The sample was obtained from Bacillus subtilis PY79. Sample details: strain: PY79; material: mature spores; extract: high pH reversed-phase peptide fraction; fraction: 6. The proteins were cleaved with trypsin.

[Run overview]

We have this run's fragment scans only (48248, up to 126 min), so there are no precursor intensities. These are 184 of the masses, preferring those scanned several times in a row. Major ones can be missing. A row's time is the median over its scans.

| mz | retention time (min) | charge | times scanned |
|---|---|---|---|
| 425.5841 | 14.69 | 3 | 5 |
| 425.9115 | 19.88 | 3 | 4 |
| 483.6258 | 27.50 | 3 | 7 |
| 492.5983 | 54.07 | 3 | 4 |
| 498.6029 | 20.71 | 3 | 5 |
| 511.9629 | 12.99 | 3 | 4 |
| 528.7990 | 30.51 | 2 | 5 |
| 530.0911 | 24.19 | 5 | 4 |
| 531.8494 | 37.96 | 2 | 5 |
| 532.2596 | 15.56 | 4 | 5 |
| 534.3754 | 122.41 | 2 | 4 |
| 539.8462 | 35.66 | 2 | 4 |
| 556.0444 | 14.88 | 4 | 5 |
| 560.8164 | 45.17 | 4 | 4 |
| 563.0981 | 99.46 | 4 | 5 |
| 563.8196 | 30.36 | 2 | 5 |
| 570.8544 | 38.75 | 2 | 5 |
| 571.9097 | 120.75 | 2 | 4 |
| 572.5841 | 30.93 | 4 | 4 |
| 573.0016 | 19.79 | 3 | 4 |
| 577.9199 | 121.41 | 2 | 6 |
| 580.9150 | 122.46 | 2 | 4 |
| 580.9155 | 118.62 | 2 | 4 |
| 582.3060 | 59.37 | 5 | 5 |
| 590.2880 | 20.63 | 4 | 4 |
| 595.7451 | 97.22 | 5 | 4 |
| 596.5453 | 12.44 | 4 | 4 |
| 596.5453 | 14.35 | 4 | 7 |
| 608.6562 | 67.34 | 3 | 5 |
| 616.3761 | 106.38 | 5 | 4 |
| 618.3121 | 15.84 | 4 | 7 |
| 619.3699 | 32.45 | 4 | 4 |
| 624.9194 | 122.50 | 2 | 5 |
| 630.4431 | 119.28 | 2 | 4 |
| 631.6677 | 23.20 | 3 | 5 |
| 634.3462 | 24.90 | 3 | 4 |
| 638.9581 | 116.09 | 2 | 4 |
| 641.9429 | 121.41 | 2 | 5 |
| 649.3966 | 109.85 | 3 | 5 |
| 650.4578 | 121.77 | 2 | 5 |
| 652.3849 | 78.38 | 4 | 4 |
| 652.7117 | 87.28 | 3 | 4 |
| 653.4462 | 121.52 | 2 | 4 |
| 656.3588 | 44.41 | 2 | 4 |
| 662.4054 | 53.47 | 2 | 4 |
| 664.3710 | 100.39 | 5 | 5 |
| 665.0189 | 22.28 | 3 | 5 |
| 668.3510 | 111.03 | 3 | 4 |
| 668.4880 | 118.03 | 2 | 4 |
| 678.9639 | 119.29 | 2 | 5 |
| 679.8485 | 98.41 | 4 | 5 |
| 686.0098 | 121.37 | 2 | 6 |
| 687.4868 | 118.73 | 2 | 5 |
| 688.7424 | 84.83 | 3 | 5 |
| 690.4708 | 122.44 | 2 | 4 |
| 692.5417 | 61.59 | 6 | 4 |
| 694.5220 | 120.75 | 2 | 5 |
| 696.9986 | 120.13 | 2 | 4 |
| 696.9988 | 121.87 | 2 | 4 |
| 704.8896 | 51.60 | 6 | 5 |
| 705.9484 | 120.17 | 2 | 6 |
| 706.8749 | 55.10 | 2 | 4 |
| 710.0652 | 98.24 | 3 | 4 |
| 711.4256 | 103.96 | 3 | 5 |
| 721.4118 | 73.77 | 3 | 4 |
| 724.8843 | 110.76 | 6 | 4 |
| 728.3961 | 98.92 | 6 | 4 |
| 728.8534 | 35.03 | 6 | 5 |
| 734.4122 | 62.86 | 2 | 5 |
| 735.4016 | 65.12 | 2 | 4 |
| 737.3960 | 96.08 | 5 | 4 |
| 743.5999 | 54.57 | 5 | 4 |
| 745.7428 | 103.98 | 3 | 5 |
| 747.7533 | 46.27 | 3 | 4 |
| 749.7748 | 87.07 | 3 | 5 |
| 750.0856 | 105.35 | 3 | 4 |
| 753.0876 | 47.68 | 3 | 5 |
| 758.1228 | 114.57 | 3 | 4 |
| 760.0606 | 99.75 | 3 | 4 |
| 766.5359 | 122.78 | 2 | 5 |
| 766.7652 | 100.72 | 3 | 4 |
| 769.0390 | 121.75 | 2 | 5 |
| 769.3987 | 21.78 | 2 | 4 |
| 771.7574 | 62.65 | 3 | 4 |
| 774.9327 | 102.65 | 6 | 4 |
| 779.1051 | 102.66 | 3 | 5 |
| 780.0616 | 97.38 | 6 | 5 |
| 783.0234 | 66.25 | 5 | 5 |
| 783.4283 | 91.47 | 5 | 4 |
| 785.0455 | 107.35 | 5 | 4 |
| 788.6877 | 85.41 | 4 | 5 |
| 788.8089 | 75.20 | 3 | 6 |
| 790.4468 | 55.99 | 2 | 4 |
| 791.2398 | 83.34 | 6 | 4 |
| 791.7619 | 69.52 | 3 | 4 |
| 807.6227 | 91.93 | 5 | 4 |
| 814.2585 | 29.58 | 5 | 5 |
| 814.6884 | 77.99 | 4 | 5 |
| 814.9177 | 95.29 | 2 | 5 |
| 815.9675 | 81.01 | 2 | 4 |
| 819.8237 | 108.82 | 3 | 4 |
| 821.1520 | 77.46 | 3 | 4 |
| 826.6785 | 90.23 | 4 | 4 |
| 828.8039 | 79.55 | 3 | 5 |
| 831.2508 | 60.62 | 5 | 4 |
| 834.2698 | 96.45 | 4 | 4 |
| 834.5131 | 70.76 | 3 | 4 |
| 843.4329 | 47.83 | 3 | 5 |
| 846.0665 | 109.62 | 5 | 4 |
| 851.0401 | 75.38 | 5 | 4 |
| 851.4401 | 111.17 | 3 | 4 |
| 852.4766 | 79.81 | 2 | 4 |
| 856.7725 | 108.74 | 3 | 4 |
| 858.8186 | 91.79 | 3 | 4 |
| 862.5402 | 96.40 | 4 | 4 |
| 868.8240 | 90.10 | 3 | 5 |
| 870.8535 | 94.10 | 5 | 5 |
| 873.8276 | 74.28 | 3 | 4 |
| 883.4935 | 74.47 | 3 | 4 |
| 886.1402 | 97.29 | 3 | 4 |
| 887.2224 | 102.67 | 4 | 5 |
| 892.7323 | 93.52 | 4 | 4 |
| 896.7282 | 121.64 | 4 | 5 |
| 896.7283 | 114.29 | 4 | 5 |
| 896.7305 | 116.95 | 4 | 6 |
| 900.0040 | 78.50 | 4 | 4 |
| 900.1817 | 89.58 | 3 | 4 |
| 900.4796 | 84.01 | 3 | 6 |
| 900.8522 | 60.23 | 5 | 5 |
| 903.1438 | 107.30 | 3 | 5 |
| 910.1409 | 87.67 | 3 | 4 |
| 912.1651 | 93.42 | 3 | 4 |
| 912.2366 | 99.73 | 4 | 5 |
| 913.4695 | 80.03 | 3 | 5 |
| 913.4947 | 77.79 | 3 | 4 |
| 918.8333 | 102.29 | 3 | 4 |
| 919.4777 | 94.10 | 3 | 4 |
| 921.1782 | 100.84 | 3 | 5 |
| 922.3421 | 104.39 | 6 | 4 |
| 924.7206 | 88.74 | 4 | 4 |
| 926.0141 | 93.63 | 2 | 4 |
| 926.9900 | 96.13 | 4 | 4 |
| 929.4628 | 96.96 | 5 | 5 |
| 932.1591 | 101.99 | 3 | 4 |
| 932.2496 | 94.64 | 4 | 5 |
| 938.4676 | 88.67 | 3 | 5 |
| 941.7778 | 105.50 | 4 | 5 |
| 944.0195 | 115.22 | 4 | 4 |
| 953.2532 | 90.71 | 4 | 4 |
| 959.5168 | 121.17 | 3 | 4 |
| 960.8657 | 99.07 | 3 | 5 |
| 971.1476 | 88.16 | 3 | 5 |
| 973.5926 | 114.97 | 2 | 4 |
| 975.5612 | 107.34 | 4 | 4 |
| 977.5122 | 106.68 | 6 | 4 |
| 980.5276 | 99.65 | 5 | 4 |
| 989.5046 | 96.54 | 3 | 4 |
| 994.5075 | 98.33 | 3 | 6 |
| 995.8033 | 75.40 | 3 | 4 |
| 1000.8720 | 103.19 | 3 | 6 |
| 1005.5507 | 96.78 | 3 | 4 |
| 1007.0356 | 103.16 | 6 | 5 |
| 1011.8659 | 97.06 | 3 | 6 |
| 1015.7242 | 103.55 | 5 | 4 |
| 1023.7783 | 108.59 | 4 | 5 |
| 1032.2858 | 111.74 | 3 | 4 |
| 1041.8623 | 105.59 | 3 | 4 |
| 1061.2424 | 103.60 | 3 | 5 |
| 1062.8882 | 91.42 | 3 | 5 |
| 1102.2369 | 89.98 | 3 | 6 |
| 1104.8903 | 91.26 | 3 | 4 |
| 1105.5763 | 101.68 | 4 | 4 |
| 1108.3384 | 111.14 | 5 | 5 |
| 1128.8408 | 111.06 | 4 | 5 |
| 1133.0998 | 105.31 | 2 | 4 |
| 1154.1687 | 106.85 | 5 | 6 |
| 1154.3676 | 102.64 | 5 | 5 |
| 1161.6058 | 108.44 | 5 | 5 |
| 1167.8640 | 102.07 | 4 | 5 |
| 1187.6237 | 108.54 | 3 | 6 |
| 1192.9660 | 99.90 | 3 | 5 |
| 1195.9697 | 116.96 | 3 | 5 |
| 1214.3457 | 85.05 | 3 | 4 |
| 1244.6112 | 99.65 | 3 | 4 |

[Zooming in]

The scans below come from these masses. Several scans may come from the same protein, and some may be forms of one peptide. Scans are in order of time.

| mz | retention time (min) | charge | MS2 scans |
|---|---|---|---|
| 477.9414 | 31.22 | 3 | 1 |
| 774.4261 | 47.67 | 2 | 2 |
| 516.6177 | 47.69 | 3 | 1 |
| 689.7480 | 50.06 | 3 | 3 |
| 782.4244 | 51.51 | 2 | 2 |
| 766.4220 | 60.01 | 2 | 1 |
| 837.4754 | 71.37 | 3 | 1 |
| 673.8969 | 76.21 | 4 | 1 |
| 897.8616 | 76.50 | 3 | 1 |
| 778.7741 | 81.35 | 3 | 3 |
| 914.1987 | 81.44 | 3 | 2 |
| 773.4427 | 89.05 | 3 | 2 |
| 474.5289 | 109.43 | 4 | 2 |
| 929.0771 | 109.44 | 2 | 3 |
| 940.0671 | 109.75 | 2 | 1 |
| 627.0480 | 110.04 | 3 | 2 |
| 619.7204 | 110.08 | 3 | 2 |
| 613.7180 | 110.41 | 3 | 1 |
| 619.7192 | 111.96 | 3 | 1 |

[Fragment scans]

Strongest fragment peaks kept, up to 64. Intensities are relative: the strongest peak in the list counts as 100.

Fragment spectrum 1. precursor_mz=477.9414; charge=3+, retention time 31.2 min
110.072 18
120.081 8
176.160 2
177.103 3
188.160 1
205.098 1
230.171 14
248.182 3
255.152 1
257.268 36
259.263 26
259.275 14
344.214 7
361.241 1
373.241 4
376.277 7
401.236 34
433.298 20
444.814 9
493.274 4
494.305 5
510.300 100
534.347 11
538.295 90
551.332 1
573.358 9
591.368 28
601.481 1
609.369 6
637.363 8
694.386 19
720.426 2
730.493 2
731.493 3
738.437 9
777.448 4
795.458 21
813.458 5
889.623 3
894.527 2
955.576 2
Best match: (tmt)-NGHVGFGTGK(tmt)
ID confidence: confident
Also possible: none
Assigned peaks: 110.07 imm. H, 120.08 imm. F, 177.10 int(GF-CO), 205.10 int(GF), 230.17 cleaved tag, 344.21 b1, 373.24 a2, 376.28 y1, 401.24 b2, 433.30 y2, 510.30 a3, 534.35 y3, 538.30 b3, 573.36 y4-H2O, 591.37 y4, 609.37 a4, 637.36 b4, 694.39 b5, 720.43 y5-H2O, 738.44 y5, 777.45 y6-H2O, 795.46 y6, 894.53 y7

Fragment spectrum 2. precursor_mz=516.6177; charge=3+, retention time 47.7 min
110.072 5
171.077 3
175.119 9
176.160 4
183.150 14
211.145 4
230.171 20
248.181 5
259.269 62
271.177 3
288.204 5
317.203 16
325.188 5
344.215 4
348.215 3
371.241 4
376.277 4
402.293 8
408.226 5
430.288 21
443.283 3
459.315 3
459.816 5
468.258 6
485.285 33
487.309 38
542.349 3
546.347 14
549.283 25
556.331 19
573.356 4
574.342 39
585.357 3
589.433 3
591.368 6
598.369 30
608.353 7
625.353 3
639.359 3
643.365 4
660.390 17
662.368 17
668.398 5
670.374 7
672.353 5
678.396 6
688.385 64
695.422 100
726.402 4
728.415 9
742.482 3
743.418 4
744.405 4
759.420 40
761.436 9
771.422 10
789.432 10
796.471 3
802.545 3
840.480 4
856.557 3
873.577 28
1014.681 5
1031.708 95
Best match: (tmt)-SLGSNTPINM(ox)IR
ID confidence: confident
Also possible: none
Assigned peaks: 175.12 y1, 230.17 cleaved tag, 271.18 y2-NH3, 288.20 y2, 317.20 b1, 325.19 int(PIN), 371.24 y3-CH4SO, 402.29 a2, 430.29 b2, 459.32 a3, 485.29 y4-CH4SO, 487.31 b3, 546.35 a4, 549.28 y4, 556.33 b4-H2O, 574.34 b4, 598.37 y5-CH4SO, 660.39 a5, 662.37 y5, 670.37 b5-H2O, 688.39 b5, 695.42 y6-CH4SO, 759.42 y6, 761.44 a6, 771.42 b6-H2O, 789.43 b6, 796.47 y7-CH4SO

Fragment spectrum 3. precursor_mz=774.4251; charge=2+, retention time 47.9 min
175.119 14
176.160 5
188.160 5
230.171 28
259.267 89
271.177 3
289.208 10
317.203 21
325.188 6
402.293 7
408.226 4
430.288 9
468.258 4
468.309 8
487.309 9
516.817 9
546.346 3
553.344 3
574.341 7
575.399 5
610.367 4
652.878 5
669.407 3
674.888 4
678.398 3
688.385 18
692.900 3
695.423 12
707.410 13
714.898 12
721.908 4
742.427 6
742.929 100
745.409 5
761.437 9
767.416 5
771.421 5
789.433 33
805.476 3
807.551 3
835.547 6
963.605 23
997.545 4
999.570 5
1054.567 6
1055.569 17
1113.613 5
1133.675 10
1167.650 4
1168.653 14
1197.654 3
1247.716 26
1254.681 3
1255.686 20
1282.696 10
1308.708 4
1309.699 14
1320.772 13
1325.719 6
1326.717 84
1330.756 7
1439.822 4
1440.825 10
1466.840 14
The same neutral mass as scan 2, at another charge and at about the same time. The peaks in common include scan 2's b1, b2, b3, b4, b5, b6 and y1.
Best match: (tmt)-SLGSNTPINM(ox)IR
ID confidence: confident
Also possible: none
Assigned peaks: 175.12 y1, 230.17 cleaved tag, 271.18 y2-NH3, 289.21 a1, 317.20 b1, 402.29 a2, 430.29 b2, 487.31 b3, 546.35 a4, 574.34 b4, 688.39 b5, 695.42 y6-CH4SO, 742.43 p-CH4SO++, 761.44 a6, 771.42 b6-H2O, 789.43 b6, 997.55 y9-CH4SO, 999.57 b8, 1054.57 y10-CH4SO, 1113.61 b9, 1167.65 y11-CH4SO

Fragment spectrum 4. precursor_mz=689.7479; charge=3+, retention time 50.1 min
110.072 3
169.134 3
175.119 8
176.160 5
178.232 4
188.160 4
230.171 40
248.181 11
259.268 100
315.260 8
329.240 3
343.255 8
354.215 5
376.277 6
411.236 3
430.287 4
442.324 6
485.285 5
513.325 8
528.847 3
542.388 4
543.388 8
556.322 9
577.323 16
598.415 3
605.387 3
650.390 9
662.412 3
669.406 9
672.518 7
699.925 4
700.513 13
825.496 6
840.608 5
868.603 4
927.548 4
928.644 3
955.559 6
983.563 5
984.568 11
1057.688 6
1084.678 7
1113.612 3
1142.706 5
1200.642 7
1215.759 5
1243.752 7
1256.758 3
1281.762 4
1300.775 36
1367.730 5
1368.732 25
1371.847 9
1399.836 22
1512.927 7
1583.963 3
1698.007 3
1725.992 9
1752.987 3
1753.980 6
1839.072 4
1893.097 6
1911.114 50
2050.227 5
Best match: (tmt)-LK(tmt)PASEGTGVIAGGPVR
ID confidence: confident
Also possible: none
Assigned peaks: 175.12 y1, 230.17 cleaved tag, 315.26 a1, 343.26 b1, 354.22 y3-NH3, 411.24 y4-NH3, 485.29 y5, 556.32 y6, 650.39 b9++, 669.41 y7, 672.52 a2, 699.93 b10++, 700.51 b2, 825.50 y9, 840.61 a4, 868.60 b4, 983.56 y11, 1084.68 b6, 1281.76 b9-H2O, 1367.73 y15

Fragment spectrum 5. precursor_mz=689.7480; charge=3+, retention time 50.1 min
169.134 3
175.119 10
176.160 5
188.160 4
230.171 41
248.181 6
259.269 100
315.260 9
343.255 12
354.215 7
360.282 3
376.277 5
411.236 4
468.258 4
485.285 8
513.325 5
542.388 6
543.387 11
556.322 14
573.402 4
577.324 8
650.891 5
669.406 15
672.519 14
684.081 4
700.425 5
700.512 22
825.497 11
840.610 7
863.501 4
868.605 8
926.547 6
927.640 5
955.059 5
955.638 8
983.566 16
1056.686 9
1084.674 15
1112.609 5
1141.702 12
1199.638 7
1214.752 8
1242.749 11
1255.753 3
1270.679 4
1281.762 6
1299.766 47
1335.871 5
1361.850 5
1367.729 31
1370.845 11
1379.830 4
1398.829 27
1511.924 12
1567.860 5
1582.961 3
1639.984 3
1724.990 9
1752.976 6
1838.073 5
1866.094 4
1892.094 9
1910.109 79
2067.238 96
The same precursor as scan 4 and at about the same time. The peaks in common include that scan's b6, y1, y5, y6, y7, y9, y11 and y15.
Best match: (tmt)-LK(tmt)PASEGTGVIAGGPVR
ID confidence: confident
Also possible: none
Assigned peaks: 175.12 y1, 230.17 cleaved tag, 315.26 a1, 343.26 b1, 354.22 y3-NH3, 411.24 y4-NH3, 468.26 y5-NH3, 485.29 y5, 556.32 y6, 669.41 y7, 672.52 a2, 684.08 p-NH3+++, 700.51 b2, 825.50 y9, 840.61 a4, 868.61 b4, 926.55 y10, 927.64 a5, 955.64 b5, 983.57 y11, 1056.69 a6, 1084.67 b6, 1112.61 y12, 1141.70 b7, 1199.64 y13, 1214.75 a8, 1242.75 b8, 1270.68 y14, 1281.76 b9-H2O, 1299.77 b9, 1367.73 y15, 1370.85 a10, 1398.83 b10, 1511.92 b11, 1582.96 b12, 1639.98 b13, 1724.99 y16, 2067.24 p

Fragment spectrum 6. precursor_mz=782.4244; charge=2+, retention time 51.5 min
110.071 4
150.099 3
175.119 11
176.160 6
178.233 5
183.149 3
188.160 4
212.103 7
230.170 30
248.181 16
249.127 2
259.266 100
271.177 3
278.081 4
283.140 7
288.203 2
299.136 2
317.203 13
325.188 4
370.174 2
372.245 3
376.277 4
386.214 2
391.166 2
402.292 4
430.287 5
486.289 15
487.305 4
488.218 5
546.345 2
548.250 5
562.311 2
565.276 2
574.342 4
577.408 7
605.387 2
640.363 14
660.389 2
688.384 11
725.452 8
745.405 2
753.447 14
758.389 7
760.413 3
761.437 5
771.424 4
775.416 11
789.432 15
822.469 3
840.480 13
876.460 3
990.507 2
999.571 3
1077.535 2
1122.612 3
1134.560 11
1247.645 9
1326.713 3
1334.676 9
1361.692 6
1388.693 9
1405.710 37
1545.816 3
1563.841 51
Compared with scan 3, this peptide measures about 16.00 Da heavier. The peaks in common include scan 3's b1, b2, b3, b4, b5, b6, b8 and y1.
Best match: (tmt)-SLGSNTPINM(diox)IR
ID confidence: fairly confident
Also possible: none
Assigned peaks: 175.12 y1, 230.17 cleaved tag, 271.18 y2-NH3, 288.20 y2, 317.20 b1, 325.19 int(PIN), 391.17 int(INM(diox)), 402.29 a2, 430.29 b2, 487.31 b3, 488.22 int(PINM(diox)), 546.35 a4, 548.25 y4-NH3, 565.28 y4, 574.34 b4, 660.39 a5, 688.38 b5, 758.39 y6-NH3, 761.44 a6, 771.42 b6-H2O, 775.42 y6, 789.43 b6, 876.46 y7, 990.51 y8, 999.57 b8, 1077.54 y9, 1134.56 y10, 1247.65 y11, 1563.84 p

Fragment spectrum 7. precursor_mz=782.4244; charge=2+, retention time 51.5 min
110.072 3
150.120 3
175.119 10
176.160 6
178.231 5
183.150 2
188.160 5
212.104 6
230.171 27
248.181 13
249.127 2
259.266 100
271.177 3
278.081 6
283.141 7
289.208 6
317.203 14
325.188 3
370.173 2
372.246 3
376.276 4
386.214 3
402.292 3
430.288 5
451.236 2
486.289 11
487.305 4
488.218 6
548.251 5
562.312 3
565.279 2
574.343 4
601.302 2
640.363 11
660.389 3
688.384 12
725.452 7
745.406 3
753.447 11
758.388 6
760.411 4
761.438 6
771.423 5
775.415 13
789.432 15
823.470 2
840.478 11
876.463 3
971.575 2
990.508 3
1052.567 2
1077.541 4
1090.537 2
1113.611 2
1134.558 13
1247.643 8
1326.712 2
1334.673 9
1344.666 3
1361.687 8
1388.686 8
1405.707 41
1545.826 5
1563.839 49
Same precursor as scan 6 and at about the same time. Recurring here: that scan's y1, y4, y6, y7, y8, y9, y10 and y11.
Best match: (tmt)-SLGSNTPINM(diox)IR
ID confidence: fairly confident
Also possible: none
Assigned peaks: 175.12 y1, 230.17 cleaved tag, 271.18 y2-NH3, 289.21 a1, 317.20 b1, 325.19 int(PIN), 402.29 a2, 430.29 b2, 451.24 y3, 487.31 b3, 488.22 int(PINM(diox)), 548.25 y4-NH3, 565.28 y4, 574.34 b4, 601.30 int(PINM(diox)I), 660.39 a5, 688.38 b5, 758.39 y6-NH3, 761.44 a6, 771.42 b6-H2O, 775.42 y6, 789.43 b6, 876.46 y7, 990.51 y8, 1077.54 y9, 1113.61 b9, 1134.56 y10, 1247.64 y11, 1563.84 p

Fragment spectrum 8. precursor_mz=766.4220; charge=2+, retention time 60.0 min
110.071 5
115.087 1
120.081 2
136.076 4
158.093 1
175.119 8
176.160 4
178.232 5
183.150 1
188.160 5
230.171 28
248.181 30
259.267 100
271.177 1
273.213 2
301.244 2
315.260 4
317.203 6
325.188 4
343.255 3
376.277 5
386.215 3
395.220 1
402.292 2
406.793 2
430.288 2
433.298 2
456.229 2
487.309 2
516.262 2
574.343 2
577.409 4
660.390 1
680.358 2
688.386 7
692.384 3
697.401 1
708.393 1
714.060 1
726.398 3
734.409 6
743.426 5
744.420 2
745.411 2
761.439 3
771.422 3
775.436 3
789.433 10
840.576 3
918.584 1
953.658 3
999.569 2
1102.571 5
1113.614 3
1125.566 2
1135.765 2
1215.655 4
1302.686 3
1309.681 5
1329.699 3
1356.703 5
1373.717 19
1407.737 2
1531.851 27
Relative to scan 2, the neutral mass is about 16.00 Da lighter. The peaks in common include scan 2's b1, b2, b3, b4, b5, b6 and y1. Shifted by that mass: that scan's y6 to 743.43.
Best match: (tmt)-SLGSNTPINMIR
ID confidence: fairly confident
Also possible: none
Assigned peaks: 158.09 y1-NH3, 175.12 y1, 230.17 cleaved tag, 271.18 y2-NH3, 317.20 b1, 402.29 a2, 430.29 b2, 487.31 b3, 516.26 y4-NH3, 574.34 b4, 660.39 a5, 688.39 b5, 726.40 y6-NH3, 743.43 y6, 761.44 a6, 771.42 b6-H2O, 789.43 b6, 999.57 b8, 1102.57 y10, 1113.61 b9, 1215.66 y11, 1531.85 p

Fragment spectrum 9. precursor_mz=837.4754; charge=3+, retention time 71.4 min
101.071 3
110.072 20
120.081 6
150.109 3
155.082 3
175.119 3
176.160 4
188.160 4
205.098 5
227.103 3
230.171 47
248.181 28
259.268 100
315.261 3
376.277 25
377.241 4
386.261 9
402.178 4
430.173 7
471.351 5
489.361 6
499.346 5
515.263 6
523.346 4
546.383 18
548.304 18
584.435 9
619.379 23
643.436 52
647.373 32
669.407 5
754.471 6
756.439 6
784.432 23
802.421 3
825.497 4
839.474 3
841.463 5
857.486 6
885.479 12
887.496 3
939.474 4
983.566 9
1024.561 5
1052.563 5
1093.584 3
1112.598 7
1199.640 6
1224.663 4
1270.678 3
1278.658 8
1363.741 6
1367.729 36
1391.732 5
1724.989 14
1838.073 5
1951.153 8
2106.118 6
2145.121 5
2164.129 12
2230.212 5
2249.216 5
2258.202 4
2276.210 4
Compared with scan 5, this peptide measures about 443.18 Da heavier. Recurring here: scan 5's y1, y7, y9, y11, y13, y14, y15 and y16.
Best match: FGAGNILLK(tmt)PASEGTGVIAGGPVR
ID confidence: fairly confident
Also possible: none
Assigned peaks: 120.08 imm. F, 175.12 y1, 205.10 b2, 230.17 cleaved tag, 430.17 b5-NH3, 584.44 int(LLK(tmt)), 669.41 y7, 784.43 b14-NH3++, 825.50 y9, 983.57 y11, 1199.64 y13, 1270.68 y14, 1367.73 y15, 1724.99 y16, 1838.07 y17, 1951.15 y18

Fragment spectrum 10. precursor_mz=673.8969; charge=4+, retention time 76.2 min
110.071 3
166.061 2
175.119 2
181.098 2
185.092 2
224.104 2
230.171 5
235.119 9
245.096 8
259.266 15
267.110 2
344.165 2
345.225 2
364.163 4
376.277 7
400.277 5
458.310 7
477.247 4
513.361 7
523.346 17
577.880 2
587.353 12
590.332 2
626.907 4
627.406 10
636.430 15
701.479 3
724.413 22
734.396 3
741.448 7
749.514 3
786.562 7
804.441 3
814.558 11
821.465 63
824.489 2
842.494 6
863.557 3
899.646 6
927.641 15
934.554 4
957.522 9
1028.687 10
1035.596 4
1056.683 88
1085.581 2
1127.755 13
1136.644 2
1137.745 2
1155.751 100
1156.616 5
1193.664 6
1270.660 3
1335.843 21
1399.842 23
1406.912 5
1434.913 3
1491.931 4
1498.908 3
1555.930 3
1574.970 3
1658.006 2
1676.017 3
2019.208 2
Best match: (tmt)-K(tmt)NLIEVPM(ox)VGTTIPHEIIGR at M+1
ID confidence: confident
Also possible: none
Assigned peaks: 110.07 imm. H, 175.12 y1, 230.17 cleaved tag, 235.12 int(PH), 245.10 int(PM(ox)), 267.11 int(HE), 344.17 int(VPM(ox)), 345.23 y3, 364.16 int(PHE), 458.31 y4, 477.25 int(IPHE), 587.35 y5, 590.33 int(PHEII), 626.91 b7++, 627.41 b7++ isotope, 701.48 b2, 724.41 y6, 741.45 b9-NH3++, 786.56 a3, 804.44 y7-NH3, 814.56 b3, 821.47 y7, 899.65 a4, 927.64 b4, 934.55 y8, 1028.69 a5, 1035.60 y9, 1056.68 b5, 1127.76 a6, 1136.64 y10, 1137.75 b6-H2O, 1155.75 b6, 1193.66 y11, 1335.84 b8-CH4SO, 1399.84 b8, 1434.91 b9-CH4SO, 1491.93 b10-CH4SO, 1498.91 b9, 1555.93 b10

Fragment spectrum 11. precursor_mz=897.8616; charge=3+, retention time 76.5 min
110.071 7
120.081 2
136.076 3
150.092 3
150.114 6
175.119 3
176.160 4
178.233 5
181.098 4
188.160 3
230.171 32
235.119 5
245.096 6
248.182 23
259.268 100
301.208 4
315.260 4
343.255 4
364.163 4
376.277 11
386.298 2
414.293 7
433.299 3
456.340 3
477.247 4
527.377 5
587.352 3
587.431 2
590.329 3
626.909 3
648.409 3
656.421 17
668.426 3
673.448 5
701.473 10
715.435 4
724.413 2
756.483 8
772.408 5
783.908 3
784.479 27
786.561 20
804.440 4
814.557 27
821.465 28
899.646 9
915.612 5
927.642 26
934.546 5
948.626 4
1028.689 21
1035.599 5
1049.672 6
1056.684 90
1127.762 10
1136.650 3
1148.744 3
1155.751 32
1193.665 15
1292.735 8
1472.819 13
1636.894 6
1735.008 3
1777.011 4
Best match: (tmt)-K(tmt)NLIEVPM(ox)VGTTIPHEIIGR
ID confidence: confident
Also possible: none
Assigned peaks: 110.07 imm. H, 175.12 y1, 230.17 cleaved tag, 235.12 int(PH), 245.10 int(PM(ox)), 364.16 int(PHE), 477.25 int(IPHE), 587.35 y5, 587.43 b1, 590.33 int(PHEII), 626.91 b7++, 701.47 b2, 724.41 y6, 786.56 a3, 804.44 y7-NH3, 814.56 b3, 821.47 y7, 899.65 a4, 927.64 b4, 934.55 y8, 1028.69 a5, 1035.60 y9, 1056.68 b5, 1127.76 a6, 1136.65 y10, 1155.75 b6, 1193.67 y11, 1292.74 y12, 1472.82 y14-CH4SO

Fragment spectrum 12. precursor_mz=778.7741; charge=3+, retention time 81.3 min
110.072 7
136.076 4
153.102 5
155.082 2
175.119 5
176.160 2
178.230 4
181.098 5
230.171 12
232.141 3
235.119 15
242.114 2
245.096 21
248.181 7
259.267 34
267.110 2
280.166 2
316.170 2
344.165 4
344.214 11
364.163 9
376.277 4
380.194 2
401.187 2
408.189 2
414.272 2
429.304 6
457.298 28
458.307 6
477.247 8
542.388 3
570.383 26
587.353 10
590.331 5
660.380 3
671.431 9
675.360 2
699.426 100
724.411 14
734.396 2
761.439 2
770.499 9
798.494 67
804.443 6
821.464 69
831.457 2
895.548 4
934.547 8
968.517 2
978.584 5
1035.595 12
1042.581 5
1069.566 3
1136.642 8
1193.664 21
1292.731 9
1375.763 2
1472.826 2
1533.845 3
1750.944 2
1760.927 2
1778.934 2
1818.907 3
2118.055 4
Relative to scan 11, this peptide measures about 357.26 Da lighter. Shared peaks include that scan's y5, y6, y7, y8, y9, y10, y11 and y12. Shifted by that mass: that scan's b2 to 344.21 (b1 here), b3 to 457.30 (b2 here), b4 to 570.38 (b3 here), b5 to 699.43 (b4 here), b6 to 798.49 (b5 here).
Best match: (tmt)-NLIEVPM(ox)VGTTIPHEIIGR
ID confidence: confident
Also possible: none
Assigned peaks: 110.07 imm. H, 175.12 y1, 230.17 cleaved tag, 232.14 y2, 235.12 int(PH), 245.10 int(PM(ox)), 267.11 int(HE), 344.17 int(VPM(ox)), 344.21 b1, 364.16 int(PHE), 380.19 int(HEI), 401.19 int(PM(ox)VG), 429.30 a2, 457.30 b2, 458.31 y4, 477.25 int(IPHE), 542.39 a3, 570.38 b3, 587.35 y5, 590.33 int(PHEII), 671.43 a4, 699.43 b4, 724.41 y6, 770.50 a5, 798.49 b5, 804.44 y7-NH3, 821.46 y7, 895.55 b6, 934.55 y8, 978.58 b7-CH4SO, 1035.60 y9, 1042.58 b7, 1136.64 y10, 1193.66 y11, 1292.73 y12, 1375.76 y13-CH4SO, 1472.83 y14-CH4SO

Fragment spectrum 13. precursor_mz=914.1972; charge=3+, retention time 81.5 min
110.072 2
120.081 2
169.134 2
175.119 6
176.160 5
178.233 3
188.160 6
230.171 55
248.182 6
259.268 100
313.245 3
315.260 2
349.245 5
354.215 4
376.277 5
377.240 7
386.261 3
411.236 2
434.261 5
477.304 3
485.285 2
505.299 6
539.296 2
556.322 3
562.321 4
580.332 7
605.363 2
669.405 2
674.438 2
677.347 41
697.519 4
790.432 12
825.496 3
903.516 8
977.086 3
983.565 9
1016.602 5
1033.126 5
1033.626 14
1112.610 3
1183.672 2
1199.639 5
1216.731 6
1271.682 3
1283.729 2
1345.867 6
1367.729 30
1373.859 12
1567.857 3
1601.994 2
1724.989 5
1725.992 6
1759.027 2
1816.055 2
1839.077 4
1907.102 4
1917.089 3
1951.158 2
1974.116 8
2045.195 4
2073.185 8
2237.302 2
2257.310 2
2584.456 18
Compared with scan 9, the neutral mass is about 230.17 Da heavier. Shared peaks include scan 9's y1, y7, y9, y11, y13, y15, y16 and y18.
Best match: (tmt)-FGAGN(deam)ILLK(tmt)PASEGTGVIAGGPVR
ID confidence: confident
Also possible: none
Assigned peaks: 120.08 imm. F, 175.12 y1, 230.17 cleaved tag, 349.25 a1, 354.22 y3-NH3, 377.24 b1, 411.24 y4-NH3, 434.26 b2, 477.30 a3, 485.29 y5, 505.30 b3, 539.30 y6-NH3, 556.32 y6, 562.32 b4, 669.41 y7, 677.35 b5, 697.52 int(ILLK(tmt)), 790.43 b6, 825.50 y9, 903.52 b7, 983.57 y11, 1016.60 b8, 1112.61 y12, 1199.64 y13, 1283.73 b23++, 1345.87 a9, 1367.73 y15, 1373.86 b9, 1724.99 y16, 1725.99 y16 isotope, 1951.16 y18

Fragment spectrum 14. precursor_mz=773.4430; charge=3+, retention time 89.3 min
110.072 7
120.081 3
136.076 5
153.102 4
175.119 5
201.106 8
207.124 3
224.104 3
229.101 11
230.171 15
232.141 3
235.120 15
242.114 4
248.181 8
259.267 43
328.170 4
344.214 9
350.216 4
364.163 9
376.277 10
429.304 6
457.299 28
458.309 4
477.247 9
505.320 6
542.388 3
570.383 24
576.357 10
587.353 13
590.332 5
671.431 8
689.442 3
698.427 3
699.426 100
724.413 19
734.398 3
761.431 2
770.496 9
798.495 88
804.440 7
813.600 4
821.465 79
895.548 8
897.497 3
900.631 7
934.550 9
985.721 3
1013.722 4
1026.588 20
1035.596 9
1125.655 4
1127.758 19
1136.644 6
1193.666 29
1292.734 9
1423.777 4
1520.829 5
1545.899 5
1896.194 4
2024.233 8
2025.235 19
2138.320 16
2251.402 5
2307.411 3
Compared with scan 12, the neutral mass is about 15.99 Da lighter. Shared peaks include scan 12's y5, y6, y7, y8, y9, y10, y11 and y12. Moved by the same mass: scan 12's b7 to 1026.59.
Best match: (tmt)-NLIEVPMVGTTIPHEIIGR
ID confidence: confident
Also possible: none
Assigned peaks: 110.07 imm. H, 175.12 y1, 201.11 int(PM-CO), 207.12 int(PH-CO), 229.10 int(PM), 230.17 cleaved tag, 232.14 y2, 235.12 int(PH), 328.17 int(VPM), 344.21 b1, 364.16 int(PHE), 429.30 a2, 457.30 b2, 458.31 y4, 477.25 int(IPHE), 542.39 a3, 570.38 b3, 587.35 y5, 590.33 int(PHEII), 671.43 a4, 699.43 b4, 724.41 y6, 770.50 a5, 798.50 b5, 804.44 y7-NH3, 821.47 y7, 895.55 b6, 934.55 y8, 1026.59 b7, 1035.60 y9, 1125.66 b8, 1136.64 y10, 1193.67 y11, 1292.73 y12, 1423.78 y13, 1520.83 y14

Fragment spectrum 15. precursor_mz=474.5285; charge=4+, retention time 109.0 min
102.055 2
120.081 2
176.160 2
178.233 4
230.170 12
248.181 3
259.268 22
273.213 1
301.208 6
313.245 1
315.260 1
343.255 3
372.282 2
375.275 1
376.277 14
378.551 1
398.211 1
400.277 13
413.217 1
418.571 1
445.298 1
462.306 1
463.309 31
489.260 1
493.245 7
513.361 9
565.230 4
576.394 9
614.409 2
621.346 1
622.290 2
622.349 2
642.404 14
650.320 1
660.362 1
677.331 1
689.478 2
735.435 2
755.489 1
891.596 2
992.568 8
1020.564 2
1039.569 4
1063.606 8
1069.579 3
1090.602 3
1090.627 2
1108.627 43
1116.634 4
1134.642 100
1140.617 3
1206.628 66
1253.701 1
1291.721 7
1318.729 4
Best match: (tmt)-AVLELAGVADILSK(tmt) + a calcium ion in place of two protons (+37.947 Da) (site open)
ID confidence: fairly confident
Also possible: none
Assigned peaks: 102.06 imm. E, 230.17 cleaved tag, 273.21 a1, 301.21 b1, 372.28 a2, 376.28 y1, 400.28 b2, 413.22 y5-NH3++, 445.30 y2-H2O, 463.31 y2, 513.36 b3, 576.39 y3, 614.41 a4, 642.40 b4, 689.48 y4, 755.49 b5, 1069.58 y8, 1140.62 y9, 1206.63 b10, 1253.70 y10

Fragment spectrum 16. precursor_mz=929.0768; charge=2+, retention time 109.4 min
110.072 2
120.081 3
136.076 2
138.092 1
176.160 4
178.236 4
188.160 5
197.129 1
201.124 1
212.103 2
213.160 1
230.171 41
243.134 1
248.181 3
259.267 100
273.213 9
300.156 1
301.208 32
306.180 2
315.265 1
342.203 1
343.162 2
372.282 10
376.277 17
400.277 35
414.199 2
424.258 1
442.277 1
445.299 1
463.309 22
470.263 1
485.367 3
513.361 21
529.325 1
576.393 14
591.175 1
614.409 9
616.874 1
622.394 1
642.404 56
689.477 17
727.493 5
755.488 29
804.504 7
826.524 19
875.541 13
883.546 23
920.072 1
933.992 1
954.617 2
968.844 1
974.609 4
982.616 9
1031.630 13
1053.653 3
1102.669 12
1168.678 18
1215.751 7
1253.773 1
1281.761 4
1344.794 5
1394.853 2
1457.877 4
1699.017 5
Against scan 15, the neutral mass is about 37.95 Da lighter. Shared peaks include scan 15's b2, b3, b4, b5, y1, y2, y3 and y4. Moved by the same mass: scan 15's b10 to 1168.68, y8 to 1031.63, y9 to 1102.67, y10 to 1215.75.
Best match: (tmt)-AVLELAGVADILSK(tmt)
ID confidence: confident
Also possible: none
Assigned peaks: 201.12 int(LS), 213.16 int(VL), 230.17 cleaved tag, 243.13 int(LE), 273.21 a1, 300.16 int(ADI), 301.21 b1, 342.20 int(VLE), 343.16 int(GVAD), 372.28 a2, 376.28 y1, 400.28 b2, 445.30 y2-H2O, 463.31 y2, 485.37 a3, 513.36 b3, 576.39 y3, 614.41 a4, 642.40 b4, 689.48 y4, 727.49 a5, 755.49 b5, 804.50 y5, 826.52 b6, 875.54 y6, 883.55 b7, 920.07 p-H2O++, 954.62 a8, 974.61 y7, 982.62 b8, 1031.63 y8, 1053.65 b9, 1102.67 y9, 1168.68 b10, 1215.75 y10, 1253.77 a11, 1281.76 b11, 1344.79 y11, 1394.85 b12, 1457.88 y12

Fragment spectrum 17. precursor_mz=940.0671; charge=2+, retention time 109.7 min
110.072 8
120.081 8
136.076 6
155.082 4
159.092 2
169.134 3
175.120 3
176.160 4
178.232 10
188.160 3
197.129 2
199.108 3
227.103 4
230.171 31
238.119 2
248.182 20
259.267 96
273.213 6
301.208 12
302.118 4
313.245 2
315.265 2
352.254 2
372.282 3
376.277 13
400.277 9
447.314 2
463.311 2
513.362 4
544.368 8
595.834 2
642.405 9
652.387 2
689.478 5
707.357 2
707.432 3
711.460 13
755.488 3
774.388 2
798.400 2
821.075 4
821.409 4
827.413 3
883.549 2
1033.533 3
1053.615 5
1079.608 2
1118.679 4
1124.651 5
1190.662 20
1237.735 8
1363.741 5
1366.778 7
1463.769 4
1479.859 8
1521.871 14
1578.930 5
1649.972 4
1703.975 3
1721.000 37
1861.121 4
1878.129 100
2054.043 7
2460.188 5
Compared with scan 16, this peptide measures about 21.98 Da heavier. Recurring here: scan 16's b2, b3, b4, b5, b7, y1, y2 and y4. Moved by the same mass: that scan's b10 to 1190.66, y8 to 1053.62, y9 to 1124.65, y10 to 1237.74, y11 to 1366.78.
Best match: (tmt)-AVLELAGVADILSK(tmt) plus a sodium ion in place of a proton (+21.982 Da), site not determined
ID confidence: fairly confident
Also possible: none
Assigned peaks: 230.17 cleaved tag, 273.21 a1, 301.21 b1, 372.28 a2, 376.28 y1, 400.28 b2, 463.31 y2, 513.36 b3, 642.41 b4, 689.48 y4, 755.49 b5, 883.55 b7, 1053.62 y8, 1124.65 y9, 1190.66 b10, 1237.74 y10, 1366.78 y11, 1479.86 y12, 1578.93 y13

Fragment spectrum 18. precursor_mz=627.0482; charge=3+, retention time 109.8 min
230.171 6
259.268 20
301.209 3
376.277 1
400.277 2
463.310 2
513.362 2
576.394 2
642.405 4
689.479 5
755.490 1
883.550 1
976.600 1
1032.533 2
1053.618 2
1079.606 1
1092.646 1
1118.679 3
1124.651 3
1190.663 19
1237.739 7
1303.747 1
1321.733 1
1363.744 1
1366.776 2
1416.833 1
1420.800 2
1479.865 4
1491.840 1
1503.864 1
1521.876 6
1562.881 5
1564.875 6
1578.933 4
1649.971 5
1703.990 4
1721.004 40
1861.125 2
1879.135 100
Same neutral mass as scan 17, at another charge and at about the same time. The peaks in common include that scan's y2, y4, y8, y9, y10, y11, y12 and y13.
Best match: (tmt)-AVLELAGVADILSK(tmt) + a sodium ion in place of a proton (+21.982 Da) (site open)
ID confidence: fairly confident
Also possible: none
Assigned peaks: 230.17 cleaved tag, 301.21 b1, 376.28 y1, 400.28 b2, 463.31 y2, 513.36 b3, 576.39 y3, 642.41 b4, 689.48 y4, 755.49 b5, 883.55 b7, 1053.62 y8, 1124.65 y9, 1190.66 b10, 1237.74 y10, 1303.75 b11, 1366.78 y11, 1416.83 b12, 1479.87 y12, 1503.86 b13, 1578.93 y13, 1879.14 p

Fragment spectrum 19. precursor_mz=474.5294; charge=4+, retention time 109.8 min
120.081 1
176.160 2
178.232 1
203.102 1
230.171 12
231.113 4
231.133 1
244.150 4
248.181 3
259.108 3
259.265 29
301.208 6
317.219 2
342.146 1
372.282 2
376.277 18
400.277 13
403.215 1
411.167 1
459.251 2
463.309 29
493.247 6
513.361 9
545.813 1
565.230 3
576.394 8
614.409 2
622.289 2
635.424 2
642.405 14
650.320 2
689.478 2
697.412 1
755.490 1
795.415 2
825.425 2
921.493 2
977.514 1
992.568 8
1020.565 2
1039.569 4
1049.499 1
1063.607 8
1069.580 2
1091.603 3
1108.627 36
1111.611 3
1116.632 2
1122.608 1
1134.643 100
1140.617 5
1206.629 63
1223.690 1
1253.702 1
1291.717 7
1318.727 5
Best match: none found

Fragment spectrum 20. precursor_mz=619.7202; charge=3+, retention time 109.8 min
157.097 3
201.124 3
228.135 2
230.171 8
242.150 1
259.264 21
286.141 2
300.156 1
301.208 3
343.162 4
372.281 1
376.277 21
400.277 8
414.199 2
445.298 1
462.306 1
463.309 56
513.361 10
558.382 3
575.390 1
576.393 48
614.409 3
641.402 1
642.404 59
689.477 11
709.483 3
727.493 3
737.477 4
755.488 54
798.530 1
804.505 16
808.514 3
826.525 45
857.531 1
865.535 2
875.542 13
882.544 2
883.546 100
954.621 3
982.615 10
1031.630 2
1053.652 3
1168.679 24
The same neutral mass as scan 16, in a different charge state and at about the same time. Recurring here: scan 16's b10, y1, y2, y3, y4, y5, y6 and y8.
Best match: (tmt)-AVLELAGVADILSK(tmt)
ID confidence: confident
Also possible: none
Assigned peaks: 157.10 int(GV), 201.12 int(LS), 228.14 int(AGV), 230.17 cleaved tag, 242.15 int(LAG), 286.14 int(VAD), 300.16 int(ADI), 301.21 b1, 343.16 int(GVAD), 372.28 a2, 376.28 y1, 400.28 b2, 445.30 y2-H2O, 463.31 y2, 513.36 b3, 558.38 y3-H2O, 576.39 y3, 614.41 a4, 642.40 b4, 689.48 y4, 727.49 a5, 737.48 b5-H2O, 755.49 b5, 798.53 a6, 804.51 y5, 808.51 b6-H2O, 826.53 b6, 857.53 y6-H2O, 865.54 b7-H2O, 875.54 y6, 883.55 b7, 954.62 a8, 982.62 b8, 1031.63 y8, 1053.65 b9, 1168.68 b10

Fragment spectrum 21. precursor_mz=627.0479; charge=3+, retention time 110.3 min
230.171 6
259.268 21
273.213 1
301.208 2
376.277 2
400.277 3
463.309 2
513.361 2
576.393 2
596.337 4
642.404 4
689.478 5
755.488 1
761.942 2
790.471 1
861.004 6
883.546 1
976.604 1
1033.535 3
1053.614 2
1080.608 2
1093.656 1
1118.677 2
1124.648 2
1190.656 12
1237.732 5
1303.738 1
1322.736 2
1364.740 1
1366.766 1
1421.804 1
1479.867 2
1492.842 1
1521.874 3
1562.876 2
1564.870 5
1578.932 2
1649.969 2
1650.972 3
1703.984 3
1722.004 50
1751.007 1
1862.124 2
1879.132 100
Same precursor as scan 18. The peaks in common include that scan's y2, y3, y4, y8, y9, y10, y12 and y13.
Best match: (tmt)-AVLELAGVADILSK(tmt), carrying a sodium ion in place of a proton (+21.982 Da) at an undetermined site
ID confidence: fairly confident
Also possible: none
Assigned peaks: 230.17 cleaved tag, 273.21 a1, 301.21 b1, 376.28 y1, 400.28 b2, 463.31 y2, 513.36 b3, 576.39 y3, 642.40 b4, 689.48 y4, 755.49 b5, 883.55 b7, 1053.61 y8, 1124.65 y9, 1190.66 b10, 1237.73 y10, 1303.74 b11, 1479.87 y12, 1578.93 y13, 1879.13 p

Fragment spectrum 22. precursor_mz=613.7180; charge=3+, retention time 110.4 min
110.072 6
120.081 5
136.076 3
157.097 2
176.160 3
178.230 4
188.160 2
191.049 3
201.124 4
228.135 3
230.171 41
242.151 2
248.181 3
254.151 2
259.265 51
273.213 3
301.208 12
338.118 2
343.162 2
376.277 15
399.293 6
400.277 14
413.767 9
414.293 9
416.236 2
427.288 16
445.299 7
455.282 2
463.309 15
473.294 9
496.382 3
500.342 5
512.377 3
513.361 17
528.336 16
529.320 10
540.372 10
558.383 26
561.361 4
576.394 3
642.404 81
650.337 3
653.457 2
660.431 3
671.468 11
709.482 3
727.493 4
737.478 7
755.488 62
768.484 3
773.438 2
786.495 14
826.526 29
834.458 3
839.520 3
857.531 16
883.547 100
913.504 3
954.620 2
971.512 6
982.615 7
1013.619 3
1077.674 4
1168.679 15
Best match: unidentified

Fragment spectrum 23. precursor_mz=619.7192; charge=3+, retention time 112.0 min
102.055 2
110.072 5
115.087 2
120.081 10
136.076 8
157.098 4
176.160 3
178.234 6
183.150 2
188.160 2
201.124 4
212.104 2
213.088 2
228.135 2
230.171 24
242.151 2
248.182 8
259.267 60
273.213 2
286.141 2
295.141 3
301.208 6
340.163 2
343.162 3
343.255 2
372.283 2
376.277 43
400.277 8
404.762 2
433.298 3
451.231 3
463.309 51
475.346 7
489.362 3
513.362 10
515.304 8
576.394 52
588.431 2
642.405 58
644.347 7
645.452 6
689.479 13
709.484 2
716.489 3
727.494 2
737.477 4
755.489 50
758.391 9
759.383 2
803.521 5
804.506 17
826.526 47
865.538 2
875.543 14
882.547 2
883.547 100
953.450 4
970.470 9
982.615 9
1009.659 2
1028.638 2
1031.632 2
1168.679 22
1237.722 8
Same precursor as scan 20, but 2 min later. Recurring here: that scan's b10, y1, y2, y3, y4, y5, y6 and y8.
Best match: (tmt)-AVLELAGVADILSK(tmt)
ID confidence: confident
Also possible: none
Assigned peaks: 102.06 imm. E, 157.10 int(GV), 201.12 int(LS), 228.14 int(AGV), 230.17 cleaved tag, 242.15 int(LAG), 273.21 a1, 286.14 int(VAD), 301.21 b1, 343.16 int(GVAD), 372.28 a2, 376.28 y1, 400.28 b2, 463.31 y2, 513.36 b3, 576.39 y3, 642.41 b4, 689.48 y4, 727.49 a5, 737.48 b5-H2O, 755.49 b5, 804.51 y5, 826.53 b6, 865.54 b7-H2O, 875.54 y6, 883.55 b7, 982.62 b8, 1031.63 y8, 1168.68 b10

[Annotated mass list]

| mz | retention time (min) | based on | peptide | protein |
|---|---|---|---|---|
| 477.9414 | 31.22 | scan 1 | (tmt)-NGHVGFGTGK(tmt) | rpsE |
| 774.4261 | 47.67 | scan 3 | (tmt)-SLGSNTPINM(ox)IR | rpsE |
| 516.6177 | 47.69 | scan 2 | (tmt)-SLGSNTPINM(ox)IR | rpsE |
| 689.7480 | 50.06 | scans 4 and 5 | (tmt)-LK(tmt)PASEGTGVIAGGPVR | rpsE |
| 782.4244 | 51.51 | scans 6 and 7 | (tmt)-SLGSNTPINM(diox)IR | rpsE |
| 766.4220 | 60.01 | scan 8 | (tmt)-SLGSNTPINMIR | rpsE |
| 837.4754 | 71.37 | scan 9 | FGAGNILLK(tmt)PASEGTGVIAGGPVR | rpsE |
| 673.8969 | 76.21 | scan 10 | (tmt)-K(tmt)NLIEVPM(ox)VGTTIPHEIIGR at M+1 | rpsE |
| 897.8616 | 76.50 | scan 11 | (tmt)-K(tmt)NLIEVPM(ox)VGTTIPHEIIGR | rpsE |
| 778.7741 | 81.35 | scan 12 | (tmt)-NLIEVPM(ox)VGTTIPHEIIGR | rpsE |
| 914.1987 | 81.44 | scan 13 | (tmt)-FGAGN(deam)ILLK(tmt)PASEGTGVIAGGPVR | rpsE |
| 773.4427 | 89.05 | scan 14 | (tmt)-NLIEVPMVGTTIPHEIIGR | rpsE |
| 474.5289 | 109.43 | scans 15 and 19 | (tmt)-AVLELAGVADILSK(tmt) plus a calcium ion in place of two protons (+37.947 Da), site not determined | rpsE |
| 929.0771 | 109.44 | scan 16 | (tmt)-AVLELAGVADILSK(tmt) | rpsE |
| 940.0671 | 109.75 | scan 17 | (tmt)-AVLELAGVADILSK(tmt), carrying a sodium ion in place of a proton (+21.982 Da) at an undetermined site | rpsE |
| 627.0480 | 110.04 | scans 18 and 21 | (tmt)-AVLELAGVADILSK(tmt) plus a sodium ion in place of a proton (+21.982 Da), site not determined | rpsE |
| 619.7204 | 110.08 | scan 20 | (tmt)-AVLELAGVADILSK(tmt) | rpsE |
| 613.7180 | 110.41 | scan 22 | unknown | - |
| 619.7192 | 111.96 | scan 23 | (tmt)-AVLELAGVADILSK(tmt) | rpsE |

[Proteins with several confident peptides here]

- Scans 1, 2, 3, 4, 5, 6, 7, 8, 9, 10, 11, 12, 13, 14, 15, 16, 17, 18, 20, 21 and 23: 7 peptides of Small ribosomal subunit protein uS5 (rpsE, P21467). These scans cover residues 43-52 and 69-138 of its 166 residues.